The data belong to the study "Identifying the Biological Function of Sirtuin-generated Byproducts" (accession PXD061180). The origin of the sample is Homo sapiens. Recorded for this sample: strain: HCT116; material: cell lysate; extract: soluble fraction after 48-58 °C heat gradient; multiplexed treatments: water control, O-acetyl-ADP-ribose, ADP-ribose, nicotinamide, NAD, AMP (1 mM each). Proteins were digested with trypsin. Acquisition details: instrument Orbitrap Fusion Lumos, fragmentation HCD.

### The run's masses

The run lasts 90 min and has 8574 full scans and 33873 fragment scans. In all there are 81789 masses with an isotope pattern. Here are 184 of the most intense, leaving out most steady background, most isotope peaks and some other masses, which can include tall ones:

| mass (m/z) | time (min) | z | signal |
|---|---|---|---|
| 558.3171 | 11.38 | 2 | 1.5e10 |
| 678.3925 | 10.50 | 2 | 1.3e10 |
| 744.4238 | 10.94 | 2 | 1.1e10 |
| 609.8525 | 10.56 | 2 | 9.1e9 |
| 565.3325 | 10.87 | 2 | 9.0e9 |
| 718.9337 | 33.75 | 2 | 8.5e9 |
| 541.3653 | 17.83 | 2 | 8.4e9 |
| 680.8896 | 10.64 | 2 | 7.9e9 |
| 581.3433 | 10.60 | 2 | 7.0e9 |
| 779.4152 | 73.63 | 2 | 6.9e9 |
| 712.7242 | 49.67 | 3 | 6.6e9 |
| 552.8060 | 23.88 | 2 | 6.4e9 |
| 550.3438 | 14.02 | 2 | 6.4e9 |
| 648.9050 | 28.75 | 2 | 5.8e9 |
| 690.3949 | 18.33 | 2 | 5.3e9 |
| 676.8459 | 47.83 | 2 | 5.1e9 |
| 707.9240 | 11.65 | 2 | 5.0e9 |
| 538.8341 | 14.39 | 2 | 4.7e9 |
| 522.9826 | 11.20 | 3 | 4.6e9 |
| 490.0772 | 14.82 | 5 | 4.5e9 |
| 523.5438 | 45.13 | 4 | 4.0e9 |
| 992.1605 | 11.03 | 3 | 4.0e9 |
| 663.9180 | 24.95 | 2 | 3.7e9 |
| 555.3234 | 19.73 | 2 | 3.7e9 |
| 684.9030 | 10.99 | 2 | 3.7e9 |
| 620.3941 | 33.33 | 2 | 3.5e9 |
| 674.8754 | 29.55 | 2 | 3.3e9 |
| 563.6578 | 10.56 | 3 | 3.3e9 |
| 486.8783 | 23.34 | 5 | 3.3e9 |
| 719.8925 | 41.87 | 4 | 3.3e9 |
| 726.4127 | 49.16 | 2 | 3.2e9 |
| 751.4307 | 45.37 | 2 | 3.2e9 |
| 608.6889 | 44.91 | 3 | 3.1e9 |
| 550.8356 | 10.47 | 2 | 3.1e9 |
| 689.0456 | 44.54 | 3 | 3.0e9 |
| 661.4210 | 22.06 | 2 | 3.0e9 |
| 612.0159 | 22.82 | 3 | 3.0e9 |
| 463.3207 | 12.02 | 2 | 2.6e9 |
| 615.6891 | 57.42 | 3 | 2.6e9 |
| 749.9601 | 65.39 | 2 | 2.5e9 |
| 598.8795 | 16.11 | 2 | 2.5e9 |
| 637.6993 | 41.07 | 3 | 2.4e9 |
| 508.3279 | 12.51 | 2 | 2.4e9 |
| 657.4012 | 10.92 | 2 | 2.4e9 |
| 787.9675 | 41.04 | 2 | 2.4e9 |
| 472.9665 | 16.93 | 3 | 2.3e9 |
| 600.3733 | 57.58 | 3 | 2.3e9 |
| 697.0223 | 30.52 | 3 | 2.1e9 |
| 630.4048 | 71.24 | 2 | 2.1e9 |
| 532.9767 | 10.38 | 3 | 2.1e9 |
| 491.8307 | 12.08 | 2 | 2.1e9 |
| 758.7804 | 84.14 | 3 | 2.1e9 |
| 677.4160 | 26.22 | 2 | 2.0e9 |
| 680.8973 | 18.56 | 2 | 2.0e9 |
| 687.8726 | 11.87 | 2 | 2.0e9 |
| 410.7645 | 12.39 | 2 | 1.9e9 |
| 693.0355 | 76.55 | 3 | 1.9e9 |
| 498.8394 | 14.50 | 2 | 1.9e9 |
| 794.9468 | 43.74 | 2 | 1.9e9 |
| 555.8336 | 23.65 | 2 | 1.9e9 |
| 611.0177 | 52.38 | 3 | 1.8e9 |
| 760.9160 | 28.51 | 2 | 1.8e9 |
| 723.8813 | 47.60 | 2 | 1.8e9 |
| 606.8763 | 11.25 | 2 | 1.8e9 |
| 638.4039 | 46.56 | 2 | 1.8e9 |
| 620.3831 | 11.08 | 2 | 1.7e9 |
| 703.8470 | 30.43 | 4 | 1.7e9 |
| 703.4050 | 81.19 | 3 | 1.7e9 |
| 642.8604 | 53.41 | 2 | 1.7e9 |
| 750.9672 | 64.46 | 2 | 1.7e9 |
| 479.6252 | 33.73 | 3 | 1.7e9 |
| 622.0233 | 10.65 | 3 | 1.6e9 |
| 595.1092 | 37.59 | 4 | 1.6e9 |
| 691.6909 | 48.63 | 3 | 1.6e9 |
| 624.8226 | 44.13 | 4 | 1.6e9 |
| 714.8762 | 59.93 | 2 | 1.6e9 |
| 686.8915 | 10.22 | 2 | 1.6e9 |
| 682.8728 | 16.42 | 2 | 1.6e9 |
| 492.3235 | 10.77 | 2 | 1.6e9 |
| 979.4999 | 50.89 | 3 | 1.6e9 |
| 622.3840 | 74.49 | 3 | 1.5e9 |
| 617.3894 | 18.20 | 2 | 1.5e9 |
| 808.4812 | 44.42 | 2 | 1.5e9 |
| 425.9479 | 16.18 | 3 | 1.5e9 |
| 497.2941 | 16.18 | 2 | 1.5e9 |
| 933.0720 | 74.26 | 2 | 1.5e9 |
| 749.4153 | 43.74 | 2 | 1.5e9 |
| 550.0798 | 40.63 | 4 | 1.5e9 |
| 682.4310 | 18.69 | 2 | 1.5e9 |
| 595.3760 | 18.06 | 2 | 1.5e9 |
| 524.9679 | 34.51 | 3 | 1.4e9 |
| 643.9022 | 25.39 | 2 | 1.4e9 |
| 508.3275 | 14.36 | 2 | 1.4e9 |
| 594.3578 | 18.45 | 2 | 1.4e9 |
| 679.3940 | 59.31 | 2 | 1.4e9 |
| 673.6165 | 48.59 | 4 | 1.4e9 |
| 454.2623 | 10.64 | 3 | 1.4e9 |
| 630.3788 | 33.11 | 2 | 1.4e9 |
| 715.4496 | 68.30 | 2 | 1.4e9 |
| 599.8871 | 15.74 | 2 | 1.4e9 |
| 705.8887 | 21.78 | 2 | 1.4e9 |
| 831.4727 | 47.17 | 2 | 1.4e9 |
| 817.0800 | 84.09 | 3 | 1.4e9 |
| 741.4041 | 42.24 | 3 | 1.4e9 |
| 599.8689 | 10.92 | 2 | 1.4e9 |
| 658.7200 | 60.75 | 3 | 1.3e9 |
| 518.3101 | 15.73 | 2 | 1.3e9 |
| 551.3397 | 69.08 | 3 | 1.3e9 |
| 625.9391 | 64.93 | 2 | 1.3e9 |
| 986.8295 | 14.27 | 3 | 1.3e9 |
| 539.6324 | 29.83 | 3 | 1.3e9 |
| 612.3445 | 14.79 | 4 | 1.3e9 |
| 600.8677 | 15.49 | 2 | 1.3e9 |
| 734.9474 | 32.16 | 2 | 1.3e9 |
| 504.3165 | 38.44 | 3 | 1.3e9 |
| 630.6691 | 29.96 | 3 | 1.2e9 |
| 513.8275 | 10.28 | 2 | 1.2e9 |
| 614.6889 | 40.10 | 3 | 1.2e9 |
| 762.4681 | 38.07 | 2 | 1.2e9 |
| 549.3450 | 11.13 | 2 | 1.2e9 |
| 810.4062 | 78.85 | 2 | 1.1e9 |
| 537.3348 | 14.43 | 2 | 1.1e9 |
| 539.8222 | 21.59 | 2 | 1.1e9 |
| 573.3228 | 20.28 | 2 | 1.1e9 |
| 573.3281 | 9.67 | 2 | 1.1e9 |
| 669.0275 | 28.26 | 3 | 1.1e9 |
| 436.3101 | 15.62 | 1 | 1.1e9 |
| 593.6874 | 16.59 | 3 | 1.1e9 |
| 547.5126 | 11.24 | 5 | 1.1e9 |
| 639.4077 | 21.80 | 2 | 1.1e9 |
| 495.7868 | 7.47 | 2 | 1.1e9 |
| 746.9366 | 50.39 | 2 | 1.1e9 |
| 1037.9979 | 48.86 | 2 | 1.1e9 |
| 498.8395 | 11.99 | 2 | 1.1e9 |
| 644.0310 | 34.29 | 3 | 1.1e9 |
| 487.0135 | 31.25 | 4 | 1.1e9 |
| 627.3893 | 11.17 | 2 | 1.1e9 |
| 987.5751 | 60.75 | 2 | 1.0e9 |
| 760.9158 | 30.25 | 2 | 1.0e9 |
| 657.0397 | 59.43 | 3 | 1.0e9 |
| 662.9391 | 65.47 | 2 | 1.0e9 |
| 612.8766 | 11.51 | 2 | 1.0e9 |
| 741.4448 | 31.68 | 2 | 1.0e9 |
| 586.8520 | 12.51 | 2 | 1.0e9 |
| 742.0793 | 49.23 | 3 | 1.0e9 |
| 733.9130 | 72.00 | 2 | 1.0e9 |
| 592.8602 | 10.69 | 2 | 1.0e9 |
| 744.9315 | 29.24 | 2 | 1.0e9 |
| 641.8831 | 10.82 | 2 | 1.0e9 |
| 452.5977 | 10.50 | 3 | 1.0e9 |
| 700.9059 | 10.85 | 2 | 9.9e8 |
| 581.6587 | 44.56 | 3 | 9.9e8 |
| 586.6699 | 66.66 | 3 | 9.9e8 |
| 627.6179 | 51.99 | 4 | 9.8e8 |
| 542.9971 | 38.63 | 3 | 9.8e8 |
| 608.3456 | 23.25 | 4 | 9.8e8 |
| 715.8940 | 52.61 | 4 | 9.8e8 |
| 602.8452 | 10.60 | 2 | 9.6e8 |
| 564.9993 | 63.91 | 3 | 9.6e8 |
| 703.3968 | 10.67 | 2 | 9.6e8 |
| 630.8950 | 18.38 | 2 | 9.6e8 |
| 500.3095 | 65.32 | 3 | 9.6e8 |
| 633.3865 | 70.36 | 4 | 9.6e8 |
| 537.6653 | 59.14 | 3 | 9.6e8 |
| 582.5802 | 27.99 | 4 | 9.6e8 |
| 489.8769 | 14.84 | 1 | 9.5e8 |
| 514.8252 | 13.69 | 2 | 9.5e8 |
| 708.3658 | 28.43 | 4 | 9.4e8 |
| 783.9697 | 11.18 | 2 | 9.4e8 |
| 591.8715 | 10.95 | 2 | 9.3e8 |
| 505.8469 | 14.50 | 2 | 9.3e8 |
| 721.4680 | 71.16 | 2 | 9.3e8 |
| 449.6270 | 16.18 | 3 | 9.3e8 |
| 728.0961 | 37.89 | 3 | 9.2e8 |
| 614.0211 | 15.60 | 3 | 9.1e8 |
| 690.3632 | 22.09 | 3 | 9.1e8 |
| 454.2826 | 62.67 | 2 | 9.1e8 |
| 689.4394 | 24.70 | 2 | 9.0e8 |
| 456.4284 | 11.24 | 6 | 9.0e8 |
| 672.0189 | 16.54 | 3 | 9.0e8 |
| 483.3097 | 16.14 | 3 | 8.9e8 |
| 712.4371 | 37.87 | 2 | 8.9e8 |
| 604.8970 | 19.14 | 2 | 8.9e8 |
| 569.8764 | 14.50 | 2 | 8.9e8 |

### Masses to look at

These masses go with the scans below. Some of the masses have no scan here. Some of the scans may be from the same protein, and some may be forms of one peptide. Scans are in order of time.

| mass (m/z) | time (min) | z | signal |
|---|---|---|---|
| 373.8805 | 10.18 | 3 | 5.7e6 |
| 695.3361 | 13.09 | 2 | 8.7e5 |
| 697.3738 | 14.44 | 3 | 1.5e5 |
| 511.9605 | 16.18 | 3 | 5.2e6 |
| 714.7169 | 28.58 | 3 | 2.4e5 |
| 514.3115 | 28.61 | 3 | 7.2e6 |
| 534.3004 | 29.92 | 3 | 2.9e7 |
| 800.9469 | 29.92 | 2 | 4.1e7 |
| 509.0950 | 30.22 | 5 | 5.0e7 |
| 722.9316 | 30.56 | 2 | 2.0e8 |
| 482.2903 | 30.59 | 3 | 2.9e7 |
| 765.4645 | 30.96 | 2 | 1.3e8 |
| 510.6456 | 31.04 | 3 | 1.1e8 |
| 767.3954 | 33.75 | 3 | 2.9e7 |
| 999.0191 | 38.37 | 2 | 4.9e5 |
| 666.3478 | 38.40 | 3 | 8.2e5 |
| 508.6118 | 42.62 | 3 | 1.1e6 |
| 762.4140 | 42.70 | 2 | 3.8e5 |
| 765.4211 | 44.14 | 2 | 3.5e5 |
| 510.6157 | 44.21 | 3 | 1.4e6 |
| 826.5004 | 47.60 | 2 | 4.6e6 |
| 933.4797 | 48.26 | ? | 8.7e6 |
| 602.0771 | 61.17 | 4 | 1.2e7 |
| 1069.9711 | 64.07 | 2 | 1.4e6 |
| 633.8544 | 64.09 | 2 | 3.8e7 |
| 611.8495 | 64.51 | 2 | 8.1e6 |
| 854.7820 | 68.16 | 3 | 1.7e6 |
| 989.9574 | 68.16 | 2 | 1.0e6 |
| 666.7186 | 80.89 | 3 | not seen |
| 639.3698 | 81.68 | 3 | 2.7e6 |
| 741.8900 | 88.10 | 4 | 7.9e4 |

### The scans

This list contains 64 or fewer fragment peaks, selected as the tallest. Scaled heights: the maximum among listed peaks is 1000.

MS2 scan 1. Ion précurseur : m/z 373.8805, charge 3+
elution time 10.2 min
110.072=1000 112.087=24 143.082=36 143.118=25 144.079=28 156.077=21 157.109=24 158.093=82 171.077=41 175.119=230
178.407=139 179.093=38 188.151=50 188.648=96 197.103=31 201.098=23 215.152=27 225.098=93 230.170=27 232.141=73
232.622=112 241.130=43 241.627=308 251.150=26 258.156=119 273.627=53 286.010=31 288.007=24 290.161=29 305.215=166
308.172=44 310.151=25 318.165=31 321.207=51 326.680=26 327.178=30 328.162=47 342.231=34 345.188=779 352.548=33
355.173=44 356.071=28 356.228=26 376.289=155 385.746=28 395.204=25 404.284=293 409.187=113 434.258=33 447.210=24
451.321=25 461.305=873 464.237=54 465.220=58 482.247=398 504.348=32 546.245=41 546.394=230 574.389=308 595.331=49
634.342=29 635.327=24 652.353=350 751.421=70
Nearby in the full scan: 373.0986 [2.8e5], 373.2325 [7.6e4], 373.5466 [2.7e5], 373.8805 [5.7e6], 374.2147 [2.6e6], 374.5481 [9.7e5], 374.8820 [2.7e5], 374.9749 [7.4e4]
Likeliest peptide: (tmtpro)-VGLHSM(ox)R (0.95)
Source protein: Glutamate dehydrogenase 1, mitochondrial (GLUD1, P00367) (or a close relative)
Identified fragments: Imm-H at 110.072; Imm-R-NH3 at 112.087; y1-H2O at 157.109; y1-NH3 at 158.093; y1 at 175.119; internal HS-CO at 197.103; internal HS at 225.098; y4-CH4SO^2+ at 241.627; internal LH at 251.150; y2-CH4SO at 258.156; y4^2+ at 273.627; whole tag at 305.215; internal GLH at 308.172; y3-CH4SO at 345.188; p-CH4SO^3+ at 352.548; b4^2+ at 356.228; a1 at 376.289; internal GLHS at 395.204; b1 at 404.284; y3 at 409.187; b2 at 461.305; y4-CH4SO at 482.247; y4 at 546.245; a3 at 546.394; b3 at 574.389; y5-CH4SO at 595.331; y6-CH4SO at 652.353

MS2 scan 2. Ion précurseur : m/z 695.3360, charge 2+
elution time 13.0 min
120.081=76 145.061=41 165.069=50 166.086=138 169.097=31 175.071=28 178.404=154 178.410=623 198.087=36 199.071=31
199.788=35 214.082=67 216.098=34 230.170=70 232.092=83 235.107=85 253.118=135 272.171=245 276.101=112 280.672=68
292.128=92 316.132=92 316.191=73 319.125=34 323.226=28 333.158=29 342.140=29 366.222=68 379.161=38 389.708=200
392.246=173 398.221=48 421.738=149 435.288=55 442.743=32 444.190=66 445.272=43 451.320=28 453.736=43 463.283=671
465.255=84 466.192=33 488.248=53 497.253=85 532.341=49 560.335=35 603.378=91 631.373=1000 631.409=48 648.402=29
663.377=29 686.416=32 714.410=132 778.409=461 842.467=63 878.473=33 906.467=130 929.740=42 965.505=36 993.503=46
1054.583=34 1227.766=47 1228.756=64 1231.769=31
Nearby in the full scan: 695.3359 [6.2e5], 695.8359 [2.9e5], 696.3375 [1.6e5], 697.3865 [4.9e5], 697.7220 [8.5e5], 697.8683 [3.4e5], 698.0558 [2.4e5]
Likeliest peptide: (tmtpro)-SAPAM(ox)QSSGSF (0.99)
Source protein: Palladin (PALLD, Q8WX93)
Identified fragments: Imm-F at 120.081; internal SG at 145.061; y1 at 166.086; internal AP at 169.097; internal SS at 175.071; internal QS-H2O at 198.087; internal SSG-H2O at 214.082; internal QS at 216.098; internal SSG at 232.092; y2-H2O at 235.107; y2 at 253.118; internal M(ox)Q at 276.101; y3-H2O at 292.128; internal PAM(ox) at 316.132; internal SSGS at 319.125; y4-H2O at 379.161; b1 at 392.246; a2 at 435.288; internal PAM(ox)Q at 444.190; b2-H2O at 445.272; b2 at 463.283; y5-H2O at 466.192; a3 at 532.341; b3 at 560.335; a4 at 603.378; b4 at 631.373; b5-CH4SO at 714.410; b5 at 778.409; b6-CH4SO at 842.467; a6 at 878.473; b6 at 906.467; a7 at 965.505; b7 at 993.503

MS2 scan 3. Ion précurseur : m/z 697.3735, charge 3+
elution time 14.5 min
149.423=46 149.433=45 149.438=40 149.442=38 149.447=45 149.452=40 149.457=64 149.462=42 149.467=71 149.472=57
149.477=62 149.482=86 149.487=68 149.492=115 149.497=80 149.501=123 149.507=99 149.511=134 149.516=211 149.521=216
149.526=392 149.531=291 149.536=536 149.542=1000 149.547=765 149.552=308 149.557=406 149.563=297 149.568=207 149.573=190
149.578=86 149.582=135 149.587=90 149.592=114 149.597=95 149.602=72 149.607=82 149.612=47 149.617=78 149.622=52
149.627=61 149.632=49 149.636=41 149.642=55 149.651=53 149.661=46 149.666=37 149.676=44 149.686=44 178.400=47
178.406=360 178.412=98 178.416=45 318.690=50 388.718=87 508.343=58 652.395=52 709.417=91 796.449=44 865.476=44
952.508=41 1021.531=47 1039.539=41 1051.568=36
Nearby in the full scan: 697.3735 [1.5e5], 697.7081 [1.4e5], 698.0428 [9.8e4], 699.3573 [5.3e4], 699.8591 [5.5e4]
Likeliest peptide: (tmtpro)-IAM(ox)ASASSPASSGGSGK(tmtpro) (0.85) or another sequence or form (0.15)
Source protein: BRCA1-associated protein (BRAP, Q7Z569)
Identified fragments: y2 at 508.343; y4 at 652.395; y5 at 709.417; y6 at 796.449; b6 at 865.476; b7 at 952.508; b8-H2O at 1021.531; b8 at 1039.539; y9 at 1051.568

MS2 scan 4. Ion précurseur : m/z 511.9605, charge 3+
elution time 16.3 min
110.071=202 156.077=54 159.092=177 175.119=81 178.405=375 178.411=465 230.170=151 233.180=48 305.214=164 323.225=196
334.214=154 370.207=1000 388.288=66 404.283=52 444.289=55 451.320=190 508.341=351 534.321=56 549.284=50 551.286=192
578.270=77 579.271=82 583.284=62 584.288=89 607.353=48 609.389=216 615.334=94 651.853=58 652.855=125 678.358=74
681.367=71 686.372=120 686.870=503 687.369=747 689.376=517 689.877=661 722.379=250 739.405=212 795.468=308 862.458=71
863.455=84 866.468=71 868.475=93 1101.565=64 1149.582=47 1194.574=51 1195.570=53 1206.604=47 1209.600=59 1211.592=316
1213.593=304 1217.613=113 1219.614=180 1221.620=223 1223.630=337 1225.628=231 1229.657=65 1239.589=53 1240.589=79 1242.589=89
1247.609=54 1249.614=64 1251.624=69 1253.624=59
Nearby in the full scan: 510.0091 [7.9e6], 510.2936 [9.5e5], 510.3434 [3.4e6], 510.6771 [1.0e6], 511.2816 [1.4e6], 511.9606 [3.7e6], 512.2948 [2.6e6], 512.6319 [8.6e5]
Likeliest peptide: (tmtpro)-RYDWTGK(tmtpro) (0.99)
Source protein: Frataxin, mitochondrial (FXN, Q16595)
Identified fragments: Imm-W at 159.092; whole tag at 305.214; b3^2+ at 370.207; y1 at 451.320; y2 at 508.341; b2-NH3 at 607.353; y3 at 609.389; b3-NH3 at 722.379; b3 at 739.405; y4 at 795.468

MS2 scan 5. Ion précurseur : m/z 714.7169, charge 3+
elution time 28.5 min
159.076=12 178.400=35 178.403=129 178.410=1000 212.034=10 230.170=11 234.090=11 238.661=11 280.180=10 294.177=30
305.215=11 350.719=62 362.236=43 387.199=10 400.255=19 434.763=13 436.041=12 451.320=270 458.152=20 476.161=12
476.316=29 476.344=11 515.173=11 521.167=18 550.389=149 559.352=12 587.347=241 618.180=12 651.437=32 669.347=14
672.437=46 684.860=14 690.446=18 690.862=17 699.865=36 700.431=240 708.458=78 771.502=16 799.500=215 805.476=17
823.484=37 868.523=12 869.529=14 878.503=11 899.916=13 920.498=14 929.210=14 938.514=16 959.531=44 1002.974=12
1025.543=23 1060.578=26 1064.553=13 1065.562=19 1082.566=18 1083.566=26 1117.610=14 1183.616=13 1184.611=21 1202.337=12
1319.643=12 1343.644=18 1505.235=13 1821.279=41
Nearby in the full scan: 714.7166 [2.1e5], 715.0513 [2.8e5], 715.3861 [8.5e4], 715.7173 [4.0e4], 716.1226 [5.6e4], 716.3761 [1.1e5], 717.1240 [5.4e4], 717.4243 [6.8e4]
Likeliest peptide: (tmtpro)-GPQLVC(cam)TGSDDGTVK(tmtpro) (0.99)
Source protein: U5 small nuclear ribonucleoprotein 40 kDa protein (SNRNP40, Q96DI7)
Identified fragments: internal TG at 159.076; whole tag at 305.215; b1 at 362.236; y1 at 451.320; y2 at 550.389; a3 at 559.352; b3 at 587.347; y3 at 651.437; a4 at 672.437; y4-H2O at 690.446; b4 at 700.431; y4 at 708.458; a5 at 771.502; b5 at 799.500; y5-H2O at 805.476; y5 at 823.484; y6-H2O at 920.498; y6 at 938.514; b6 at 959.531; y7 at 1025.543; b7 at 1060.578; y8-H2O at 1064.553; y8 at 1082.566; b8 at 1117.610; y9 at 1183.616; y10 at 1343.644

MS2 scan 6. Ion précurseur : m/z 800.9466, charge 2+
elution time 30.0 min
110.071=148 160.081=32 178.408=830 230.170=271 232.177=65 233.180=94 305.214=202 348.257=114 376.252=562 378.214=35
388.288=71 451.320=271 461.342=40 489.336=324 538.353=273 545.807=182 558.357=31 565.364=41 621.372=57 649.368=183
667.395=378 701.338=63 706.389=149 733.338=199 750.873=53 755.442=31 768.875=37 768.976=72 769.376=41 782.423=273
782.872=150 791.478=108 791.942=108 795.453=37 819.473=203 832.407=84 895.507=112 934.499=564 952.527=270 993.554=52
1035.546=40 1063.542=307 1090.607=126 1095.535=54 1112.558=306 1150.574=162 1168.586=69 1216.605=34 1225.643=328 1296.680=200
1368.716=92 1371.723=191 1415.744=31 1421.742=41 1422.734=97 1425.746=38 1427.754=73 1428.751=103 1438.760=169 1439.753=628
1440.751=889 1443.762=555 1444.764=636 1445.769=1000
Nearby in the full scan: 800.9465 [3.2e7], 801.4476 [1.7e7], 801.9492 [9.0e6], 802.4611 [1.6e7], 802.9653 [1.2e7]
Likeliest peptide: (tmtpro)-ALC(cam)GLDESK(tmtpro) (0.99)
Source protein: Lon protease homolog, mitochondrial (LONP1, P36776)
Identified fragments: whole tag at 305.214; a1 at 348.257; b1 at 376.252; y1 at 451.320; a2 at 461.342; b2 at 489.336; y2 at 538.353; a3 at 621.372; b3 at 649.368; y3 at 667.395; b4 at 706.389; y4 at 782.423; a5 at 791.478; p-H2O^2+ at 791.942; b5 at 819.473; y5 at 895.507; b6 at 934.499; y6 at 952.527; a7 at 1035.546; b7 at 1063.542; y7-NH3 at 1095.535; y7 at 1112.558; b8 at 1150.574; y8 at 1225.643

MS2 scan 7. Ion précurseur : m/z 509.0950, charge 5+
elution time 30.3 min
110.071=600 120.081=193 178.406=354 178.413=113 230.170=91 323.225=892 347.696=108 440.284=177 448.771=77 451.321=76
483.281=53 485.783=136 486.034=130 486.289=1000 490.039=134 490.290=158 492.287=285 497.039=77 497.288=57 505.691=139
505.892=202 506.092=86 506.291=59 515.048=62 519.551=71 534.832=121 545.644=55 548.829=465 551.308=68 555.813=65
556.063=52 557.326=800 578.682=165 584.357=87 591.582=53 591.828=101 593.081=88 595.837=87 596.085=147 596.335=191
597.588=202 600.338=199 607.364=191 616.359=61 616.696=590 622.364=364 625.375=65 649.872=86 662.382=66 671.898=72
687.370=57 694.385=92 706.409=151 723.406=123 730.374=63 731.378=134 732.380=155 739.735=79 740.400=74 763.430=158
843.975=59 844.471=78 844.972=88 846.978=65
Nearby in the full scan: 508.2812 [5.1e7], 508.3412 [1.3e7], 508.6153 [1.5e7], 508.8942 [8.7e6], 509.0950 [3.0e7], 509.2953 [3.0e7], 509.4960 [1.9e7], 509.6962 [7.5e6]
Likeliest peptide: no confident match

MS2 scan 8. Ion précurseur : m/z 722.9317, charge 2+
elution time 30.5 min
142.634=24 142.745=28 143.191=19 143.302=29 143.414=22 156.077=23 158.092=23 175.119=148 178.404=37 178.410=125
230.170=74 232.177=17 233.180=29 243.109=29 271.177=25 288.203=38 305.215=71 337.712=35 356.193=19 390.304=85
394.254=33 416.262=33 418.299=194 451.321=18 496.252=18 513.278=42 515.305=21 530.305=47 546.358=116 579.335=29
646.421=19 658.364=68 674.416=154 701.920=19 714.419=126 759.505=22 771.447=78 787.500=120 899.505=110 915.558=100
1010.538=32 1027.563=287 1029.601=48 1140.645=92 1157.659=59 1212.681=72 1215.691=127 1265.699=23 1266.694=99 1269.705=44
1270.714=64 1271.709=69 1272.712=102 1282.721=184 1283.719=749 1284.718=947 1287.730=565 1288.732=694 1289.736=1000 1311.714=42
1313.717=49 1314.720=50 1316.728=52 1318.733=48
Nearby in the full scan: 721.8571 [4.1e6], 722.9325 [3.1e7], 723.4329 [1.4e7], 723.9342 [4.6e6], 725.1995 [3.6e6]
Likeliest peptide: (tmtpro)-LQQLQNQIR (0.99)
Source protein: Palladin (PALLD, Q8WX93)
Identified fragments: y1-NH3 at 158.092; y1 at 175.119; y2-NH3 at 271.177; y2 at 288.203; whole tag at 305.215; internal LQN at 356.193; a1 at 390.304; y3 at 416.262; b1 at 418.299; y4-NH3 at 513.278; y4 at 530.305; b2 at 546.358; a3 at 646.421; y5 at 658.364; b3 at 674.416; p-NH3^2+ at 714.419; a4 at 759.505; y6 at 771.447; b4 at 787.500; y7 at 899.505; b5 at 915.558; y8-NH3 at 1010.538; y8 at 1027.563; b6 at 1029.601; b7 at 1157.659

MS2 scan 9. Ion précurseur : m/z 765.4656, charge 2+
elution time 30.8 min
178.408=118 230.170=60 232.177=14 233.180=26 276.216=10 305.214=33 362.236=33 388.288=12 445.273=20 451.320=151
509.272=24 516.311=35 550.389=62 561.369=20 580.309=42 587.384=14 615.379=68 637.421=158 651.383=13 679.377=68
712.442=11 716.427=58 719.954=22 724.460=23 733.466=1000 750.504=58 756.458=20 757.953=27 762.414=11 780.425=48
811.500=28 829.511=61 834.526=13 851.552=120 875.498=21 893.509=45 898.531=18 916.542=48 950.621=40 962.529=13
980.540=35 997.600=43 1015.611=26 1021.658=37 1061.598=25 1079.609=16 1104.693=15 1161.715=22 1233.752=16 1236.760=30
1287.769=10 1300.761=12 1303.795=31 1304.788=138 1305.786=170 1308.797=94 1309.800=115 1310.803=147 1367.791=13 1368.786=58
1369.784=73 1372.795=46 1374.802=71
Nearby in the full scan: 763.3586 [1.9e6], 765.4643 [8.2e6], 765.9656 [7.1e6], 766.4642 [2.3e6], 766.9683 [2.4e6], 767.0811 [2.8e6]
Likeliest peptide: (tmtpro)-GM(ox)AVTISVK(tmtpro) (0.99)
Source protein: Interleukin-18 (IL18, Q14116)
Identified fragments: whole tag at 305.214; b1 at 362.236; b2-CH4SO at 445.273; y1 at 451.320; b2 at 509.272; b3-CH4SO at 516.311; y2 at 550.389; b3 at 580.309; b4-CH4SO at 615.379; y3 at 637.421; a4 at 651.383; b4 at 679.377; b5-CH4SO at 716.427; p-CH4SO^2+ at 733.466; y4 at 750.504; p-H2O^2+ at 756.458; b5-H2O at 762.414; b5 at 780.425; b6-CH4SO at 829.511; y5-NH3 at 834.526; y5 at 851.552; b6-H2O at 875.498; b6 at 893.509; b7-CH4SO at 916.542; y6 at 950.621; b7-H2O at 962.529; b7 at 980.540; b8-CH4SO at 1015.611; y7 at 1021.658; b8-H2O at 1061.598; b8 at 1079.609; y8-CH4SO at 1104.693

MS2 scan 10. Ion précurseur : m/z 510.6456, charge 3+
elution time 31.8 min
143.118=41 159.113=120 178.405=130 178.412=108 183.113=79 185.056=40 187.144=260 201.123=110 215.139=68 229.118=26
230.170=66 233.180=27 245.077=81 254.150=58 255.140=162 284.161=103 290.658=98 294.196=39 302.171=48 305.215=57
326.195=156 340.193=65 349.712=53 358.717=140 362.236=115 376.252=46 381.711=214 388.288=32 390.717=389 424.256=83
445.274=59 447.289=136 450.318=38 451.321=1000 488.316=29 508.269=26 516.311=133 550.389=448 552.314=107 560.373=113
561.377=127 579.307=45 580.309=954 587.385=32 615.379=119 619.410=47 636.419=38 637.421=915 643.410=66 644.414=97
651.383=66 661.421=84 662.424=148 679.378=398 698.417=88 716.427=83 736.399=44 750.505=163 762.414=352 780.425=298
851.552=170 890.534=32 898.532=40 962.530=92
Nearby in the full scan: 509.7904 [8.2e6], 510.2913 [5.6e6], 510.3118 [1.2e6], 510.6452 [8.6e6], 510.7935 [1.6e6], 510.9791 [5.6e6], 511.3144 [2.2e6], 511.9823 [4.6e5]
The same neutral mass as scan 9, in a different charge state. Recurring here: that scan's b3, b4, b5, y1, y2, y3, y4 and y5.
Likeliest peptide: (tmtpro)-GM(ox)AVTISVK(tmtpro) (0.99)
Source protein: Interleukin-18 (IL18, Q14116)
Identified fragments: internal VT-H2O at 183.113; internal TI-CO at 187.144; internal VT at 201.123; internal TI at 215.139; internal TIS-H2O at 284.161; internal TIS at 302.171; whole tag at 305.215; b1 at 362.236; b2-CH4SO at 445.274; y1 at 451.321; b3-CH4SO at 516.311; y2 at 550.389; a3 at 552.314; b3 at 580.309; b4-CH4SO at 615.379; y3-H2O at 619.410; y3 at 637.421; a4 at 651.383; b4 at 679.378; b5-CH4SO at 716.427; y4 at 750.505; b5-H2O at 762.414; b5 at 780.425; y5 at 851.552; b7-H2O at 962.530

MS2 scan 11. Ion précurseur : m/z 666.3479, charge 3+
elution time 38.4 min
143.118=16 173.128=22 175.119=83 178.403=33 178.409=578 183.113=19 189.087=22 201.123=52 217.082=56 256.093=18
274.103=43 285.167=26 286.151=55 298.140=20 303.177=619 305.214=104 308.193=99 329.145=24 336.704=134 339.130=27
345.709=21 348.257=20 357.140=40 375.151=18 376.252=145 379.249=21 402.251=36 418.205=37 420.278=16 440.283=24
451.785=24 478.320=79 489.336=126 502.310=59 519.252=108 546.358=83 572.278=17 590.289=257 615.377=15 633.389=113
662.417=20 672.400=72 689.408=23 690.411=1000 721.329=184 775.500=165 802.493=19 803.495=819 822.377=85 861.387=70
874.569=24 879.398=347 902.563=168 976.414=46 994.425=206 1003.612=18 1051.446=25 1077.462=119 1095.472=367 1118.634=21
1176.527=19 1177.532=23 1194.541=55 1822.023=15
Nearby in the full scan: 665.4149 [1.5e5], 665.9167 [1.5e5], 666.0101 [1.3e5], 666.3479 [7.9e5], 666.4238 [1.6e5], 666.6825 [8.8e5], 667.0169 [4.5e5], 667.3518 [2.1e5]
Likeliest peptide: (tmtpro)-ALGSGLVTDGTMATDQR (0.99)
Source protein: D-2-hydroxyglutarate dehydrogenase, mitochondrial (D2HGDH, Q8N465)
Identified fragments: internal VT-CO at 173.128; y1 at 175.119; internal VT-H2O at 183.113; internal TD-CO at 189.087; internal VT at 201.123; internal TD at 217.082; internal TDG-H2O at 256.093; internal TDG at 274.103; y2-H2O at 285.167; y2-NH3 at 286.151; y2 at 303.177; whole tag at 305.214; a1 at 348.257; internal TDGT at 375.151; b1 at 376.252; y3 at 418.205; b2 at 489.336; y4 at 519.252; b3 at 546.358; y5-H2O at 572.278; y5 at 590.289; b4-H2O at 615.377; b4 at 633.389; a5 at 662.417; b5-H2O at 672.400; b5 at 690.411; y6 at 721.329; a6 at 775.500; b6 at 803.495; y7 at 822.377; y8-H2O at 861.387; a7 at 874.569; y8 at 879.398; b7 at 902.563; y9-H2O at 976.414; y9 at 994.425; b8 at 1003.612; y10-H2O at 1077.462; y10 at 1095.472; b9 at 1118.634; y11-H2O at 1176.527; y11-H2O iso1 at 1177.532; y11 at 1194.541

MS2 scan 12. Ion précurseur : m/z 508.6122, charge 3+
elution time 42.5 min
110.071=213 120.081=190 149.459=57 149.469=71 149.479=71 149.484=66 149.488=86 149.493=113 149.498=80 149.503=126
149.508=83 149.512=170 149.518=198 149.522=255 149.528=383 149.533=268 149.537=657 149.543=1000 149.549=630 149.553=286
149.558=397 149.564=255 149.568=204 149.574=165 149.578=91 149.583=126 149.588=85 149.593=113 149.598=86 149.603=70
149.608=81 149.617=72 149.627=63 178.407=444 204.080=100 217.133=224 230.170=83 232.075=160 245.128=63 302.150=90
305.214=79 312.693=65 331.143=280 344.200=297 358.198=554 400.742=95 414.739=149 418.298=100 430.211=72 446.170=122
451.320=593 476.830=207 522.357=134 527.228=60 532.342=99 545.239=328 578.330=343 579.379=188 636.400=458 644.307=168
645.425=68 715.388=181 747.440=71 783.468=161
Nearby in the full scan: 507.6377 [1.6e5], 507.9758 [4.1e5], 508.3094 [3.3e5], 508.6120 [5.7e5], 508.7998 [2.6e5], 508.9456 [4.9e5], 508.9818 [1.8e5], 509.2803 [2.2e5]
Likeliest peptide: C(cam)AVVDVPFGGAK(tmtpro) (0.99)
Source protein: Glutamate dehydrogenase 1, mitochondrial (GLUD1, P00367) (or a close relative)
Identified fragments: Imm-F at 120.081; a2 at 204.080; b2 at 232.075; internal PFG at 302.150; whole tag at 305.214; b3 at 331.143; b4 at 430.211; y1 at 451.320; y2 at 522.357; b5-H2O at 527.228; b5 at 545.239; y3 at 579.379; y4 at 636.400; b6 at 644.307; y5 at 783.468

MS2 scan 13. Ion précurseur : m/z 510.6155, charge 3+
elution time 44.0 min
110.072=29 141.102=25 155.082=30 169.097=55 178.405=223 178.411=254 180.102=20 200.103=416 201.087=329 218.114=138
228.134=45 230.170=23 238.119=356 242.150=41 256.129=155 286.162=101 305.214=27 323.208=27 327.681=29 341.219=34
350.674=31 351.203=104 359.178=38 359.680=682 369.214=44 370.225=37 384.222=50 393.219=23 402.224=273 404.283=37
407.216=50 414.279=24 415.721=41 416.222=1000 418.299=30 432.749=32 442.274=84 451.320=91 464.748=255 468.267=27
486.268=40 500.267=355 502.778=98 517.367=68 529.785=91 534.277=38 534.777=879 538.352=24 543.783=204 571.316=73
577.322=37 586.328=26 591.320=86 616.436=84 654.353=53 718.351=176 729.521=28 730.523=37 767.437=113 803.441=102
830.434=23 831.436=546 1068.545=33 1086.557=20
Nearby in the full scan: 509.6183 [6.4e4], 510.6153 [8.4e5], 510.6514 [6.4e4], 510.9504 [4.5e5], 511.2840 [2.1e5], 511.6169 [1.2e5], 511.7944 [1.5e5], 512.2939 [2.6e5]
Likeliest peptide: (tmtpro)-HEM(ox)LPASLIQA (0.99)
Source protein: 6-phosphogluconate dehydrogenase, decarboxylating (PGD, P52209)
Identified fragments: Imm-H at 110.072; internal PA-CO at 141.102; internal PA at 169.097; y2-H2O at 200.103; y2-NH3 at 201.087; y2 at 218.114; internal PAS-H2O at 238.119; internal IQ at 242.150; internal PAS at 256.129; b2^2+ at 286.162; whole tag at 305.214; b3-H2O^2+ at 350.674; b3^2+ at 359.680; internal LPAS at 369.214; b4-H2O^2+ at 407.216; a1 at 414.279; b4^2+ at 416.222; b1 at 442.274; b5^2+ at 464.748; b6^2+ at 500.267; b7-H2O^2+ at 534.777; b7^2+ at 543.783; b2 at 571.316; b8-H2O^2+ at 591.320; b3-CH4SO at 654.353; b3 at 718.351; b4-CH4SO at 767.437; a4 at 803.441; b4 at 831.436; b7-H2O at 1068.545; b7 at 1086.557

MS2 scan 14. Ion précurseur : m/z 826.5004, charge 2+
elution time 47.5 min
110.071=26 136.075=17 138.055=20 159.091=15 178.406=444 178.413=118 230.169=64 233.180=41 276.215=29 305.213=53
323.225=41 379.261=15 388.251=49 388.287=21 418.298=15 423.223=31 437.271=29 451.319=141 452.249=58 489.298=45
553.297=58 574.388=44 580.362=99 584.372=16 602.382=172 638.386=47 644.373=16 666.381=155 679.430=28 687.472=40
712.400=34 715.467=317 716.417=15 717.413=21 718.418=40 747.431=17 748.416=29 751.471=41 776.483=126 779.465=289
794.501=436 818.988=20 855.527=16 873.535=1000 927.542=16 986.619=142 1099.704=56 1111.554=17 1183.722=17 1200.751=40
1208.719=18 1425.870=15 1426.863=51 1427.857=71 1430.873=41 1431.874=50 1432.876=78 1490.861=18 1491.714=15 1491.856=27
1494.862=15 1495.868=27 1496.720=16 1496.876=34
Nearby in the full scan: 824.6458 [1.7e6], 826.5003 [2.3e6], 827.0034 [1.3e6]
Likeliest peptide: (tmtpro)-M(ox)TILPPVEK(tmtpro) (0.99)
Source protein: Alanine aminotransferase 2 (GPT2, Q8TD30)
Identified fragments: whole tag at 305.213; internal PPVE at 423.223; y5^2+ at 437.271; y1 at 451.319; b1 at 452.249; b2-CH4SO at 489.298; b2 at 553.297; y2 at 580.362; b3-CH4SO at 602.382; a3 at 638.386; b3 at 666.381; y3 at 679.430; b4-CH4SO at 715.467; a4 at 751.471; y4 at 776.483; b4 at 779.465; p-CH4SO^2+ at 794.501; y5-H2O at 855.527; y5 at 873.535; y6 at 986.619; y7 at 1099.704; y8-NH3 at 1183.722; y8 at 1200.751

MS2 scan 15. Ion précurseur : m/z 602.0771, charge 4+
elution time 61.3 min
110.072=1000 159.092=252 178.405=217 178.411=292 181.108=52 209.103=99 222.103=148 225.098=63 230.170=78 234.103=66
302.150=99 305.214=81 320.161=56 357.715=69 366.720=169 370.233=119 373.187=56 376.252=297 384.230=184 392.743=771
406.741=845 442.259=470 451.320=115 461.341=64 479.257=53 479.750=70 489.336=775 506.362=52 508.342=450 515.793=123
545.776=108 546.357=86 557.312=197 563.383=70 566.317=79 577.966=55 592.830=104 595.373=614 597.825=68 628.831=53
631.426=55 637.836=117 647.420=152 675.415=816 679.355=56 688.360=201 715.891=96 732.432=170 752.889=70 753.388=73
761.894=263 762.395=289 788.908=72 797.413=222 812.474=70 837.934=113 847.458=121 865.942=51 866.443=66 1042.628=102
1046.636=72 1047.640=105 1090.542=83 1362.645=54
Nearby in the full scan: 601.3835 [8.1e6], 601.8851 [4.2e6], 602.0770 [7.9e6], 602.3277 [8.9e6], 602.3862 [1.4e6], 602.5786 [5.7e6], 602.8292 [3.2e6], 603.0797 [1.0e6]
Likeliest peptide: (tmtpro)-AIWHAFTALDQDHSGK(tmtpro) (0.99)
Source protein: Switch-associated protein 70 (SWAP70, Q9UH65)
Identified fragments: Imm-H at 110.072; Imm-W at 159.092; internal HA-CO at 181.108; internal HA at 209.103; internal HS at 225.098; internal AFT-H2O at 302.150; whole tag at 305.214; internal AFT at 320.161; y4-H2O^2+ at 357.715; y4^2+ at 366.720; b1 at 376.252; b4^2+ at 406.741; b5^2+ at 442.259; y1 at 451.320; a2 at 461.341; y6-H2O^2+ at 479.257; y6-NH3^2+ at 479.750; b2 at 489.336; y2 at 508.342; b6^2+ at 515.793; y7^2+ at 545.776; b7-H2O^2+ at 557.312; b7^2+ at 566.317; b8-H2O^2+ at 592.830; y3 at 595.373; p-NH3^4+ at 597.825; y9-H2O^2+ at 628.831; y9^2+ at 637.836; a3 at 647.420; b3 at 675.415; y10-H2O^2+ at 679.355; y10^2+ at 688.360; b10^2+ at 715.891; y4 at 732.432; y11-H2O^2+ at 752.889; y11-NH3^2+ at 753.388; y11^2+ at 761.894; y11^2+ iso1 at 762.395; y12-NH3^2+ at 788.908; y12^2+ at 797.413; b4 at 812.474; y5 at 847.458; y13^2+ at 865.942; y13^2+ iso1 at 866.443; y7 at 1090.542

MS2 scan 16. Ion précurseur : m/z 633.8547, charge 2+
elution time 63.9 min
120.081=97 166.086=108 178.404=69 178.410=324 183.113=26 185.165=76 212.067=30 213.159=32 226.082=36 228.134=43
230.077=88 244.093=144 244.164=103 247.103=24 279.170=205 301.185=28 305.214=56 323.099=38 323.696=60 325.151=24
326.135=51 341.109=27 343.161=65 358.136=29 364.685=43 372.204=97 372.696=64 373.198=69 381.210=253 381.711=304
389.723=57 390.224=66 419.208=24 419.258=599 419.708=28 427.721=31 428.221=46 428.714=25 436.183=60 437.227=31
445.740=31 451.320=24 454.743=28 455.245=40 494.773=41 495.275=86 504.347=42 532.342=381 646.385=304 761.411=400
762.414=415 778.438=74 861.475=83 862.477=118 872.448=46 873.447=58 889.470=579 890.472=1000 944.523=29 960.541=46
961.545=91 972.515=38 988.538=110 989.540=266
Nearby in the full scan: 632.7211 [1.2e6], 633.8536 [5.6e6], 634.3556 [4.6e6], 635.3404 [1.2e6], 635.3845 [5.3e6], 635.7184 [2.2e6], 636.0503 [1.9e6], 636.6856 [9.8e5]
Likeliest peptide: (tmtpro)-NLNDQVLF (0.99)
Source protein: Interleukin-18 (IL18, Q14116)
Identified fragments: Imm-F at 120.081; y1 at 166.086; y2 at 279.170; whole tag at 305.214; internal LND at 343.161; internal NDQ at 358.136; b1 at 419.258; a2 at 504.347; b2 at 532.342; b3 at 646.385; b4 at 761.411; a5 at 861.475; b5-NH3 at 872.448; b5 at 889.470; a6 at 960.541; b6 at 988.538

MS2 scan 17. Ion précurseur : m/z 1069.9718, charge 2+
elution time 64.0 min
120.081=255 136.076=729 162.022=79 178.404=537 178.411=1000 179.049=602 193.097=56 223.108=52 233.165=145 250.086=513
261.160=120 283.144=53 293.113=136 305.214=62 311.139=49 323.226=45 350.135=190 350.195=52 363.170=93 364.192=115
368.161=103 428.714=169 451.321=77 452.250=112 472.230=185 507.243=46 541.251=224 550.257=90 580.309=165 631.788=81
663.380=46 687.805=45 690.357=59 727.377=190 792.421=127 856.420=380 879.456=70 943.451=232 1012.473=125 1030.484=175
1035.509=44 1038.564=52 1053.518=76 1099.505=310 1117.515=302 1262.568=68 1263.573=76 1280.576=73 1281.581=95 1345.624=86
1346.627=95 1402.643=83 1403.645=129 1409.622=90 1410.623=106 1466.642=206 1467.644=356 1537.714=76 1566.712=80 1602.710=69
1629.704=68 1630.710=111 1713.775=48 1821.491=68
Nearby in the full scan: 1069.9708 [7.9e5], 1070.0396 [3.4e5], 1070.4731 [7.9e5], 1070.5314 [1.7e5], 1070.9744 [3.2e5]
Likeliest peptide: (tmtpro)-M(ox)QFESSSYEGYFLAC(cam) (0.99)
Source protein: Interleukin-18 (IL18, Q14116)
Identified fragments: Imm-F at 120.081; Imm-Y at 136.076; y1 at 179.049; internal FL-CO at 233.165; y2 at 250.086; internal FL at 261.160; internal YF-CO at 283.144; internal YE at 293.113; whole tag at 305.214; internal YF at 311.139; internal YEG at 350.135; y3 at 363.170; internal GYF at 368.161; b1 at 452.250; b2 at 580.309; b3-CH4SO at 663.380; b3 at 727.377; b4-CH4SO at 792.421; b4 at 856.420; b5-CH4SO at 879.456; b5 at 943.451; b6-H2O at 1012.473; b6 at 1030.484; b7-CH4SO at 1053.518; b7-H2O at 1099.505; b7 at 1117.515; b8-H2O at 1262.568; b8-H2O iso1 at 1263.573; b8 at 1280.576; b8 iso1 at 1281.581; b9-CH4SO at 1345.624; b9-CH4SO iso1 at 1346.627; b10-CH4SO at 1402.643; b10-CH4SO iso1 at 1403.645; b9 at 1409.622; b9 iso1 at 1410.623; b10 at 1466.642; b10 iso1 at 1467.644; b11 at 1629.704; b11 iso1 at 1630.710

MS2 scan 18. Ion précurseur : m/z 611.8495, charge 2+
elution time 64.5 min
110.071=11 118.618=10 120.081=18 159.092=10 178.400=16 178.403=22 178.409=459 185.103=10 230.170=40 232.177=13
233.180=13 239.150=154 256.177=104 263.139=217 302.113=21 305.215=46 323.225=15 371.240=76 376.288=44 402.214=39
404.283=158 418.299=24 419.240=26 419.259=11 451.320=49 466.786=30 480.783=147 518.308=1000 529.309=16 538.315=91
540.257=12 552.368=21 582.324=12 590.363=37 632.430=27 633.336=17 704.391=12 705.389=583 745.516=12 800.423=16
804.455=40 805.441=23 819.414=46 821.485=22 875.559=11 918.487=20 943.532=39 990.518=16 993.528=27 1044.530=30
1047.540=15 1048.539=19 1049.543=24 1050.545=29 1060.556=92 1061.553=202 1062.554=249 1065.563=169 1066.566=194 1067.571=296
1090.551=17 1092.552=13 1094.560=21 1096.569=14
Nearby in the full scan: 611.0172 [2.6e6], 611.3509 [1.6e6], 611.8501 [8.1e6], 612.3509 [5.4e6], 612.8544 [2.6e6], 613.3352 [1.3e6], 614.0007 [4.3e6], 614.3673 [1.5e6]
Likeliest peptide: (tmtpro)-VWDVRPF (0.99)
Source protein: U5 small nuclear ribonucleoprotein 40 kDa protein (SNRNP40, Q96DI7)
Identified fragments: Imm-F at 120.081; Imm-W at 159.092; internal VR at 256.177; y2 at 263.139; internal WD at 302.113; whole tag at 305.215; a1 at 376.288; y3-NH3 at 402.214; b1 at 404.283; y3 at 419.240; b5^2+ at 480.783; y4 at 518.308; b6^2+ at 529.309; b2 at 590.363; y5 at 633.336; b3 at 705.389; b4 at 804.455; y6 at 819.414; b5-NH3 at 943.532

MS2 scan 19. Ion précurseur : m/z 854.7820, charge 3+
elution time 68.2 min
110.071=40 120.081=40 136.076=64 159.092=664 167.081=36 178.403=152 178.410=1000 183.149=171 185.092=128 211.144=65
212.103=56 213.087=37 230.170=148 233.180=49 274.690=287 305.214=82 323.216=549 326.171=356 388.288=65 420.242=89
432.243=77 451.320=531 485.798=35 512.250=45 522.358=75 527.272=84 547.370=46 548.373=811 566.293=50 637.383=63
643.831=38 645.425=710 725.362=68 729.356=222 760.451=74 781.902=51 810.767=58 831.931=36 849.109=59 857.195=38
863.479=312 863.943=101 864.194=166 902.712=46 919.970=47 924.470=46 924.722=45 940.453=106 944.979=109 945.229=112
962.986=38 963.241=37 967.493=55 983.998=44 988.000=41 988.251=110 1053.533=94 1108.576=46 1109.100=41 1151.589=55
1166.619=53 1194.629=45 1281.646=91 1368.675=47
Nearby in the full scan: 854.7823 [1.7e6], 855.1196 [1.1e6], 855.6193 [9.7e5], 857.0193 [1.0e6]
Likeliest peptide: (tmtpro)-C(cam)TYPNLLDSPSFPEDAK(tmtpro) (0.90)
Source protein: Alanine aminotransferase 2 (GPT2, Q8TD30)
Identified fragments: Imm-F at 120.081; Imm-Y at 136.076; whole tag at 305.214; y5^2+ at 432.243; y1 at 451.320; y2 at 522.358; b2 at 566.293; y3 at 637.383; b3 at 729.356; y5 at 863.479; b5 at 940.453; b6 at 1053.533; b7 at 1166.619; y8 at 1194.629; b8 at 1281.646; b9 at 1368.675

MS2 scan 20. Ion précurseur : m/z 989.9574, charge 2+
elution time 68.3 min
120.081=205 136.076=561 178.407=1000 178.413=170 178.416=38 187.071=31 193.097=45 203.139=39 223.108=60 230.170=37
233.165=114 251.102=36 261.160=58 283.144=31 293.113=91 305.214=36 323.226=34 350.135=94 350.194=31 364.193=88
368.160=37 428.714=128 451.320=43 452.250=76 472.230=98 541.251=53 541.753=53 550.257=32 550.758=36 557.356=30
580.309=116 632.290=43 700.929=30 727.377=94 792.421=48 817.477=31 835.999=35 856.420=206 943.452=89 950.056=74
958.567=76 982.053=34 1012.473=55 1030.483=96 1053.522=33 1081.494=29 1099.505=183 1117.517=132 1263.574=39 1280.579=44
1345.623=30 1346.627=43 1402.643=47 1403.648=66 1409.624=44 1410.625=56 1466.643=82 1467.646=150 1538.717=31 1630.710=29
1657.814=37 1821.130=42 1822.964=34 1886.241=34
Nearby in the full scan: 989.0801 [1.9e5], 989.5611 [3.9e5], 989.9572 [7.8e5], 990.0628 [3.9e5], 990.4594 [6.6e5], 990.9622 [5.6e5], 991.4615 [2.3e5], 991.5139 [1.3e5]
Relative to scan 17, this peptide measures about 160.03 Da lighter. The peaks in common include that scan's b3, b4, b5, b6, b7, b8, b9 and b10. Shifted by that mass: that scan's y3 to 203.139 (y2 here).
Likeliest peptide: (tmtpro)-M(ox)QFESSSYEGYFLA (0.99)
Source protein: Interleukin-18 (IL18, Q14116)
Identified fragments: Imm-F at 120.081; Imm-Y at 136.076; y2 at 203.139; whole tag at 305.214; internal YEG at 350.135; internal GYF at 368.160; b1 at 452.250; b2 at 580.309; b3 at 727.377; b4-CH4SO at 792.421; b4 at 856.420; b5 at 943.452; b6-H2O at 1012.473; b6 at 1030.483; b7-CH4SO at 1053.522; b7-H2O at 1099.505; b7 at 1117.517; b8 at 1280.579; b9-CH4SO at 1345.623; b9-CH4SO iso1 at 1346.627; b10-CH4SO at 1402.643; b10-CH4SO iso1 at 1403.648; b9 at 1409.624; b9 iso1 at 1410.625; b10 at 1466.643

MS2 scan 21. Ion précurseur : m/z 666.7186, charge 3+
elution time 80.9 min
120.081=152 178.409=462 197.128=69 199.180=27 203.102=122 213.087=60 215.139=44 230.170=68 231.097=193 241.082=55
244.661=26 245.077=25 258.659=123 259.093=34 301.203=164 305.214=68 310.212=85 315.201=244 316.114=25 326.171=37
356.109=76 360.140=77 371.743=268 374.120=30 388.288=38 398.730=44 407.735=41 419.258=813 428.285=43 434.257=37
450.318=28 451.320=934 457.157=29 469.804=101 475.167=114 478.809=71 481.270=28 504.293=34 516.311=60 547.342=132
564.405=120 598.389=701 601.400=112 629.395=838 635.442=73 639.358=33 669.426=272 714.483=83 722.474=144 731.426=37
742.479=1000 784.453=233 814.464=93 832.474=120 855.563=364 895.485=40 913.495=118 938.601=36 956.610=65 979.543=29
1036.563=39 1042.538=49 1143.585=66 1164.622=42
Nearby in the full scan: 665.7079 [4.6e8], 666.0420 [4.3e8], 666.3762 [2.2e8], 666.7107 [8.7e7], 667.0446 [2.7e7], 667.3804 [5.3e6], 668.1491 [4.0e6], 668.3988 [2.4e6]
Likeliest peptide: (tmtpro)-NPLLITEEDAFK(tmtpro) (0.99)
Source protein: Switch-associated protein 70 (SWAP70, Q9UH65)
Identified fragments: Imm-F at 120.081; internal IT-H2O at 197.128; internal TE-CO at 203.102; internal TE-H2O at 213.087; internal IT at 215.139; internal TE at 231.097; internal EE-H2O at 241.082; internal ED at 245.077; internal EE at 259.093; whole tag at 305.214; internal EDA at 316.114; internal EED-H2O at 356.109; internal TEE at 360.140; internal EED at 374.120; b1 at 419.258; y1 at 451.320; internal TEED at 475.167; b2 at 516.311; y2 at 598.389; a3 at 601.400; b3 at 629.395; y3 at 669.426; a4 at 714.483; b4 at 742.479; y4 at 784.453; b5 at 855.563; y5-H2O at 895.485; y5 at 913.495; b6-H2O at 938.601; b6 at 956.610; y6 at 1042.538; y7 at 1143.585

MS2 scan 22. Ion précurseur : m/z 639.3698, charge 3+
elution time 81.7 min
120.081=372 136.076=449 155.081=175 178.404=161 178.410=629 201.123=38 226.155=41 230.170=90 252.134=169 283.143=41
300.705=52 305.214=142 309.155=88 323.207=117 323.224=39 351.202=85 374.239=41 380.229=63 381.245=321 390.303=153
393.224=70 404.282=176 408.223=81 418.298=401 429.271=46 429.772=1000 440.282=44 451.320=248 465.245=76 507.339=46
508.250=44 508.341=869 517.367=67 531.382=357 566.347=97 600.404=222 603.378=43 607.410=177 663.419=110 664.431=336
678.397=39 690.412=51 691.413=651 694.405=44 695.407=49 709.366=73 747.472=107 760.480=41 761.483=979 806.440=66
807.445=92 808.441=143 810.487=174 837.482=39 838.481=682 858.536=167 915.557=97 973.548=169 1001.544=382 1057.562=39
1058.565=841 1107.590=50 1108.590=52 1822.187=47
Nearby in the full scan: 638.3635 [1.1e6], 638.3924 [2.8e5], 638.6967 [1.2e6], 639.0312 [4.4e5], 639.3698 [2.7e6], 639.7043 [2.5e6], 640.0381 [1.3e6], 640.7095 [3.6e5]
Likeliest peptide: (tmtpro)-ILC(cam)FYGPPGVGK(tmtpro) (0.99)
Source protein: Lon protease homolog, mitochondrial (LONP1, P36776)
Identified fragments: Imm-F at 120.081; Imm-Y at 136.076; internal GP at 155.081; internal GPP at 252.134; whole tag at 305.214; internal GPPG at 309.155; internal PPGV at 351.202; y5^2+ at 381.245; a1 at 390.303; internal PPGVG at 408.223; b1 at 418.298; y6^2+ at 429.772; y1 at 451.320; y2 at 508.341; b2 at 531.382; y3 at 607.410; a3 at 663.419; y4 at 664.431; b3 at 691.413; y5 at 761.483; a4 at 810.487; b4 at 838.481; y6 at 858.536; y7 at 915.557; a5 at 973.548; b5 at 1001.544; b6 at 1058.565

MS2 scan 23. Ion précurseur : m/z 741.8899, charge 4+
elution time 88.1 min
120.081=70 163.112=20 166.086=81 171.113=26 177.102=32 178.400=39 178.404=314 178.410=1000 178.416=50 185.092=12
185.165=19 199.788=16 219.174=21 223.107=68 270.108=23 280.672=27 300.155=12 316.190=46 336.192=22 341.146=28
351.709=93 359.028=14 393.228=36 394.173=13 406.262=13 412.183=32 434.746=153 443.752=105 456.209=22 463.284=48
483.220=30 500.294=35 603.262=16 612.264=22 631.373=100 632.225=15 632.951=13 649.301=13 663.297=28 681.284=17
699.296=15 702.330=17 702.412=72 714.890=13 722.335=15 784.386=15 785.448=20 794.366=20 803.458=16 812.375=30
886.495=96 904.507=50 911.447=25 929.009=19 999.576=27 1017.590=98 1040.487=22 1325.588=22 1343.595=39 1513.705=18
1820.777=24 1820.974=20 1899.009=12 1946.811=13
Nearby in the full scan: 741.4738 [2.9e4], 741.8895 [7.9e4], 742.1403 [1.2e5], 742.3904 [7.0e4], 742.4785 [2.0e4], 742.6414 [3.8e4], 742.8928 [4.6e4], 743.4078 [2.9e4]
Likeliest peptide: no confident match

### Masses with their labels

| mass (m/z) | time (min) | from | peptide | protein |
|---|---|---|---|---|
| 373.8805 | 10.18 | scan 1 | (tmtpro)-VGLHSM(ox)R | GLUD1 (or a close relative) |
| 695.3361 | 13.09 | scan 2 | (tmtpro)-SAPAM(ox)QSSGSF | PALLD |
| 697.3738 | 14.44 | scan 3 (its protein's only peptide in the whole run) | (tmtpro)-IAM(ox)ASASSPASSGGSGK(tmtpro) | BRAP (rests on one peptide) |
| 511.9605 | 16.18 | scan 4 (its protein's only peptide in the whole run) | (tmtpro)-RYDWTGK(tmtpro) | FXN (rests on one peptide) |
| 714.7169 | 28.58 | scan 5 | (tmtpro)-GPQLVC(cam)TGSDDGTVK(tmtpro) | SNRNP40 |
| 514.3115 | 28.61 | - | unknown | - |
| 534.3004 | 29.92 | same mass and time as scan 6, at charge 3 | (tmtpro)-ALC(cam)GLDESK(tmtpro) | LONP1 |
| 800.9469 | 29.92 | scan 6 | (tmtpro)-ALC(cam)GLDESK(tmtpro) | LONP1 |
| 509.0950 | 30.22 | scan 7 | unknown | - |
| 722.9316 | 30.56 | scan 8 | (tmtpro)-LQQLQNQIR | PALLD |
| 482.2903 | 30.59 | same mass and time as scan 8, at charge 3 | (tmtpro)-LQQLQNQIR | PALLD |
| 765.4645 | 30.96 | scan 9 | (tmtpro)-GM(ox)AVTISVK(tmtpro) | IL18 |
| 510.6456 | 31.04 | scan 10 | (tmtpro)-GM(ox)AVTISVK(tmtpro) | IL18 |
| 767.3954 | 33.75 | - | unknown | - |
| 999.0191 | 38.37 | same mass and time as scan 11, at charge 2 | (tmtpro)-ALGSGLVTDGTMATDQR | D2HGDH |
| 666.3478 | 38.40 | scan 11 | (tmtpro)-ALGSGLVTDGTMATDQR | D2HGDH |
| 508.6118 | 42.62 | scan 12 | C(cam)AVVDVPFGGAK(tmtpro) | GLUD1 (or a close relative) |
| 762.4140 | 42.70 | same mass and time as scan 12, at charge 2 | C(cam)AVVDVPFGGAK(tmtpro) | GLUD1 (or a close relative) |
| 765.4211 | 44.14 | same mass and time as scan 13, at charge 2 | (tmtpro)-HEM(ox)LPASLIQA | PGD |
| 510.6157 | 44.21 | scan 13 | (tmtpro)-HEM(ox)LPASLIQA | PGD |
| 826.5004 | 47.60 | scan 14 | (tmtpro)-M(ox)TILPPVEK(tmtpro) | GPT2 |
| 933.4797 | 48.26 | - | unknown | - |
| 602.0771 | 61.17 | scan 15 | (tmtpro)-AIWHAFTALDQDHSGK(tmtpro) | SWAP70 |
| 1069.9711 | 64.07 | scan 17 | (tmtpro)-M(ox)QFESSSYEGYFLAC(cam) | IL18 |
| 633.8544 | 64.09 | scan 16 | (tmtpro)-NLNDQVLF | IL18 |
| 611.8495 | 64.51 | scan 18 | (tmtpro)-VWDVRPF | SNRNP40 |
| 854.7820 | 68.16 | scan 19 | (tmtpro)-C(cam)TYPNLLDSPSFPEDAK(tmtpro) | GPT2 |
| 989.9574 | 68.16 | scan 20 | (tmtpro)-M(ox)QFESSSYEGYFLA | IL18 |
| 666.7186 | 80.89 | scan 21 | (tmtpro)-NPLLITEEDAFK(tmtpro) | SWAP70 |
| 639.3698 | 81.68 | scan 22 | (tmtpro)-ILC(cam)FYGPPGVGK(tmtpro) | LONP1 |
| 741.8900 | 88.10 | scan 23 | unknown | - |

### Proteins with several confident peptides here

- Scans 1 and 12: 2 peptides of Glutamate dehydrogenase 1, mitochondrial (GLUD1, P00367). These scans cover residues 172-183 and 312-318 of its 558 residues. Each could also come from a close relative.
- Scans 2 and 8: 2 peptides of Palladin (PALLD, Q8WX93). These scans cover residues 660-668 and 719-729 of its 1383 residues.
- Scans 5 and 18: 2 peptides of U5 small nuclear ribonucleoprotein 40 kDa protein (SNRNP40, Q96DI7). These scans cover residues 163-177 and 261-267 of its 357 residues.
- Scans 6 and 22: 2 peptides of Lon protease homolog, mitochondrial (LONP1, P36776). These scans cover residues 518-529 and 680-688 of its 959 residues.
- Scans 9, 10, 16, 17 and 20: 4 peptides of Interleukin-18 (IL18, Q14116). These scans cover residues 50-57, 95-103 and 149-163 of its 193 residues.
- Scans 14 and 19: 2 peptides of Alanine aminotransferase 2 (GPT2, Q8TD30). These scans cover residues 116-132 and 495-503 of its 523 residues.
- Scans 15 and 21: 2 peptides of Switch-associated protein 70 (SWAP70, Q9UH65). These scans cover residues 11-26 and 106-117 of its 585 residues.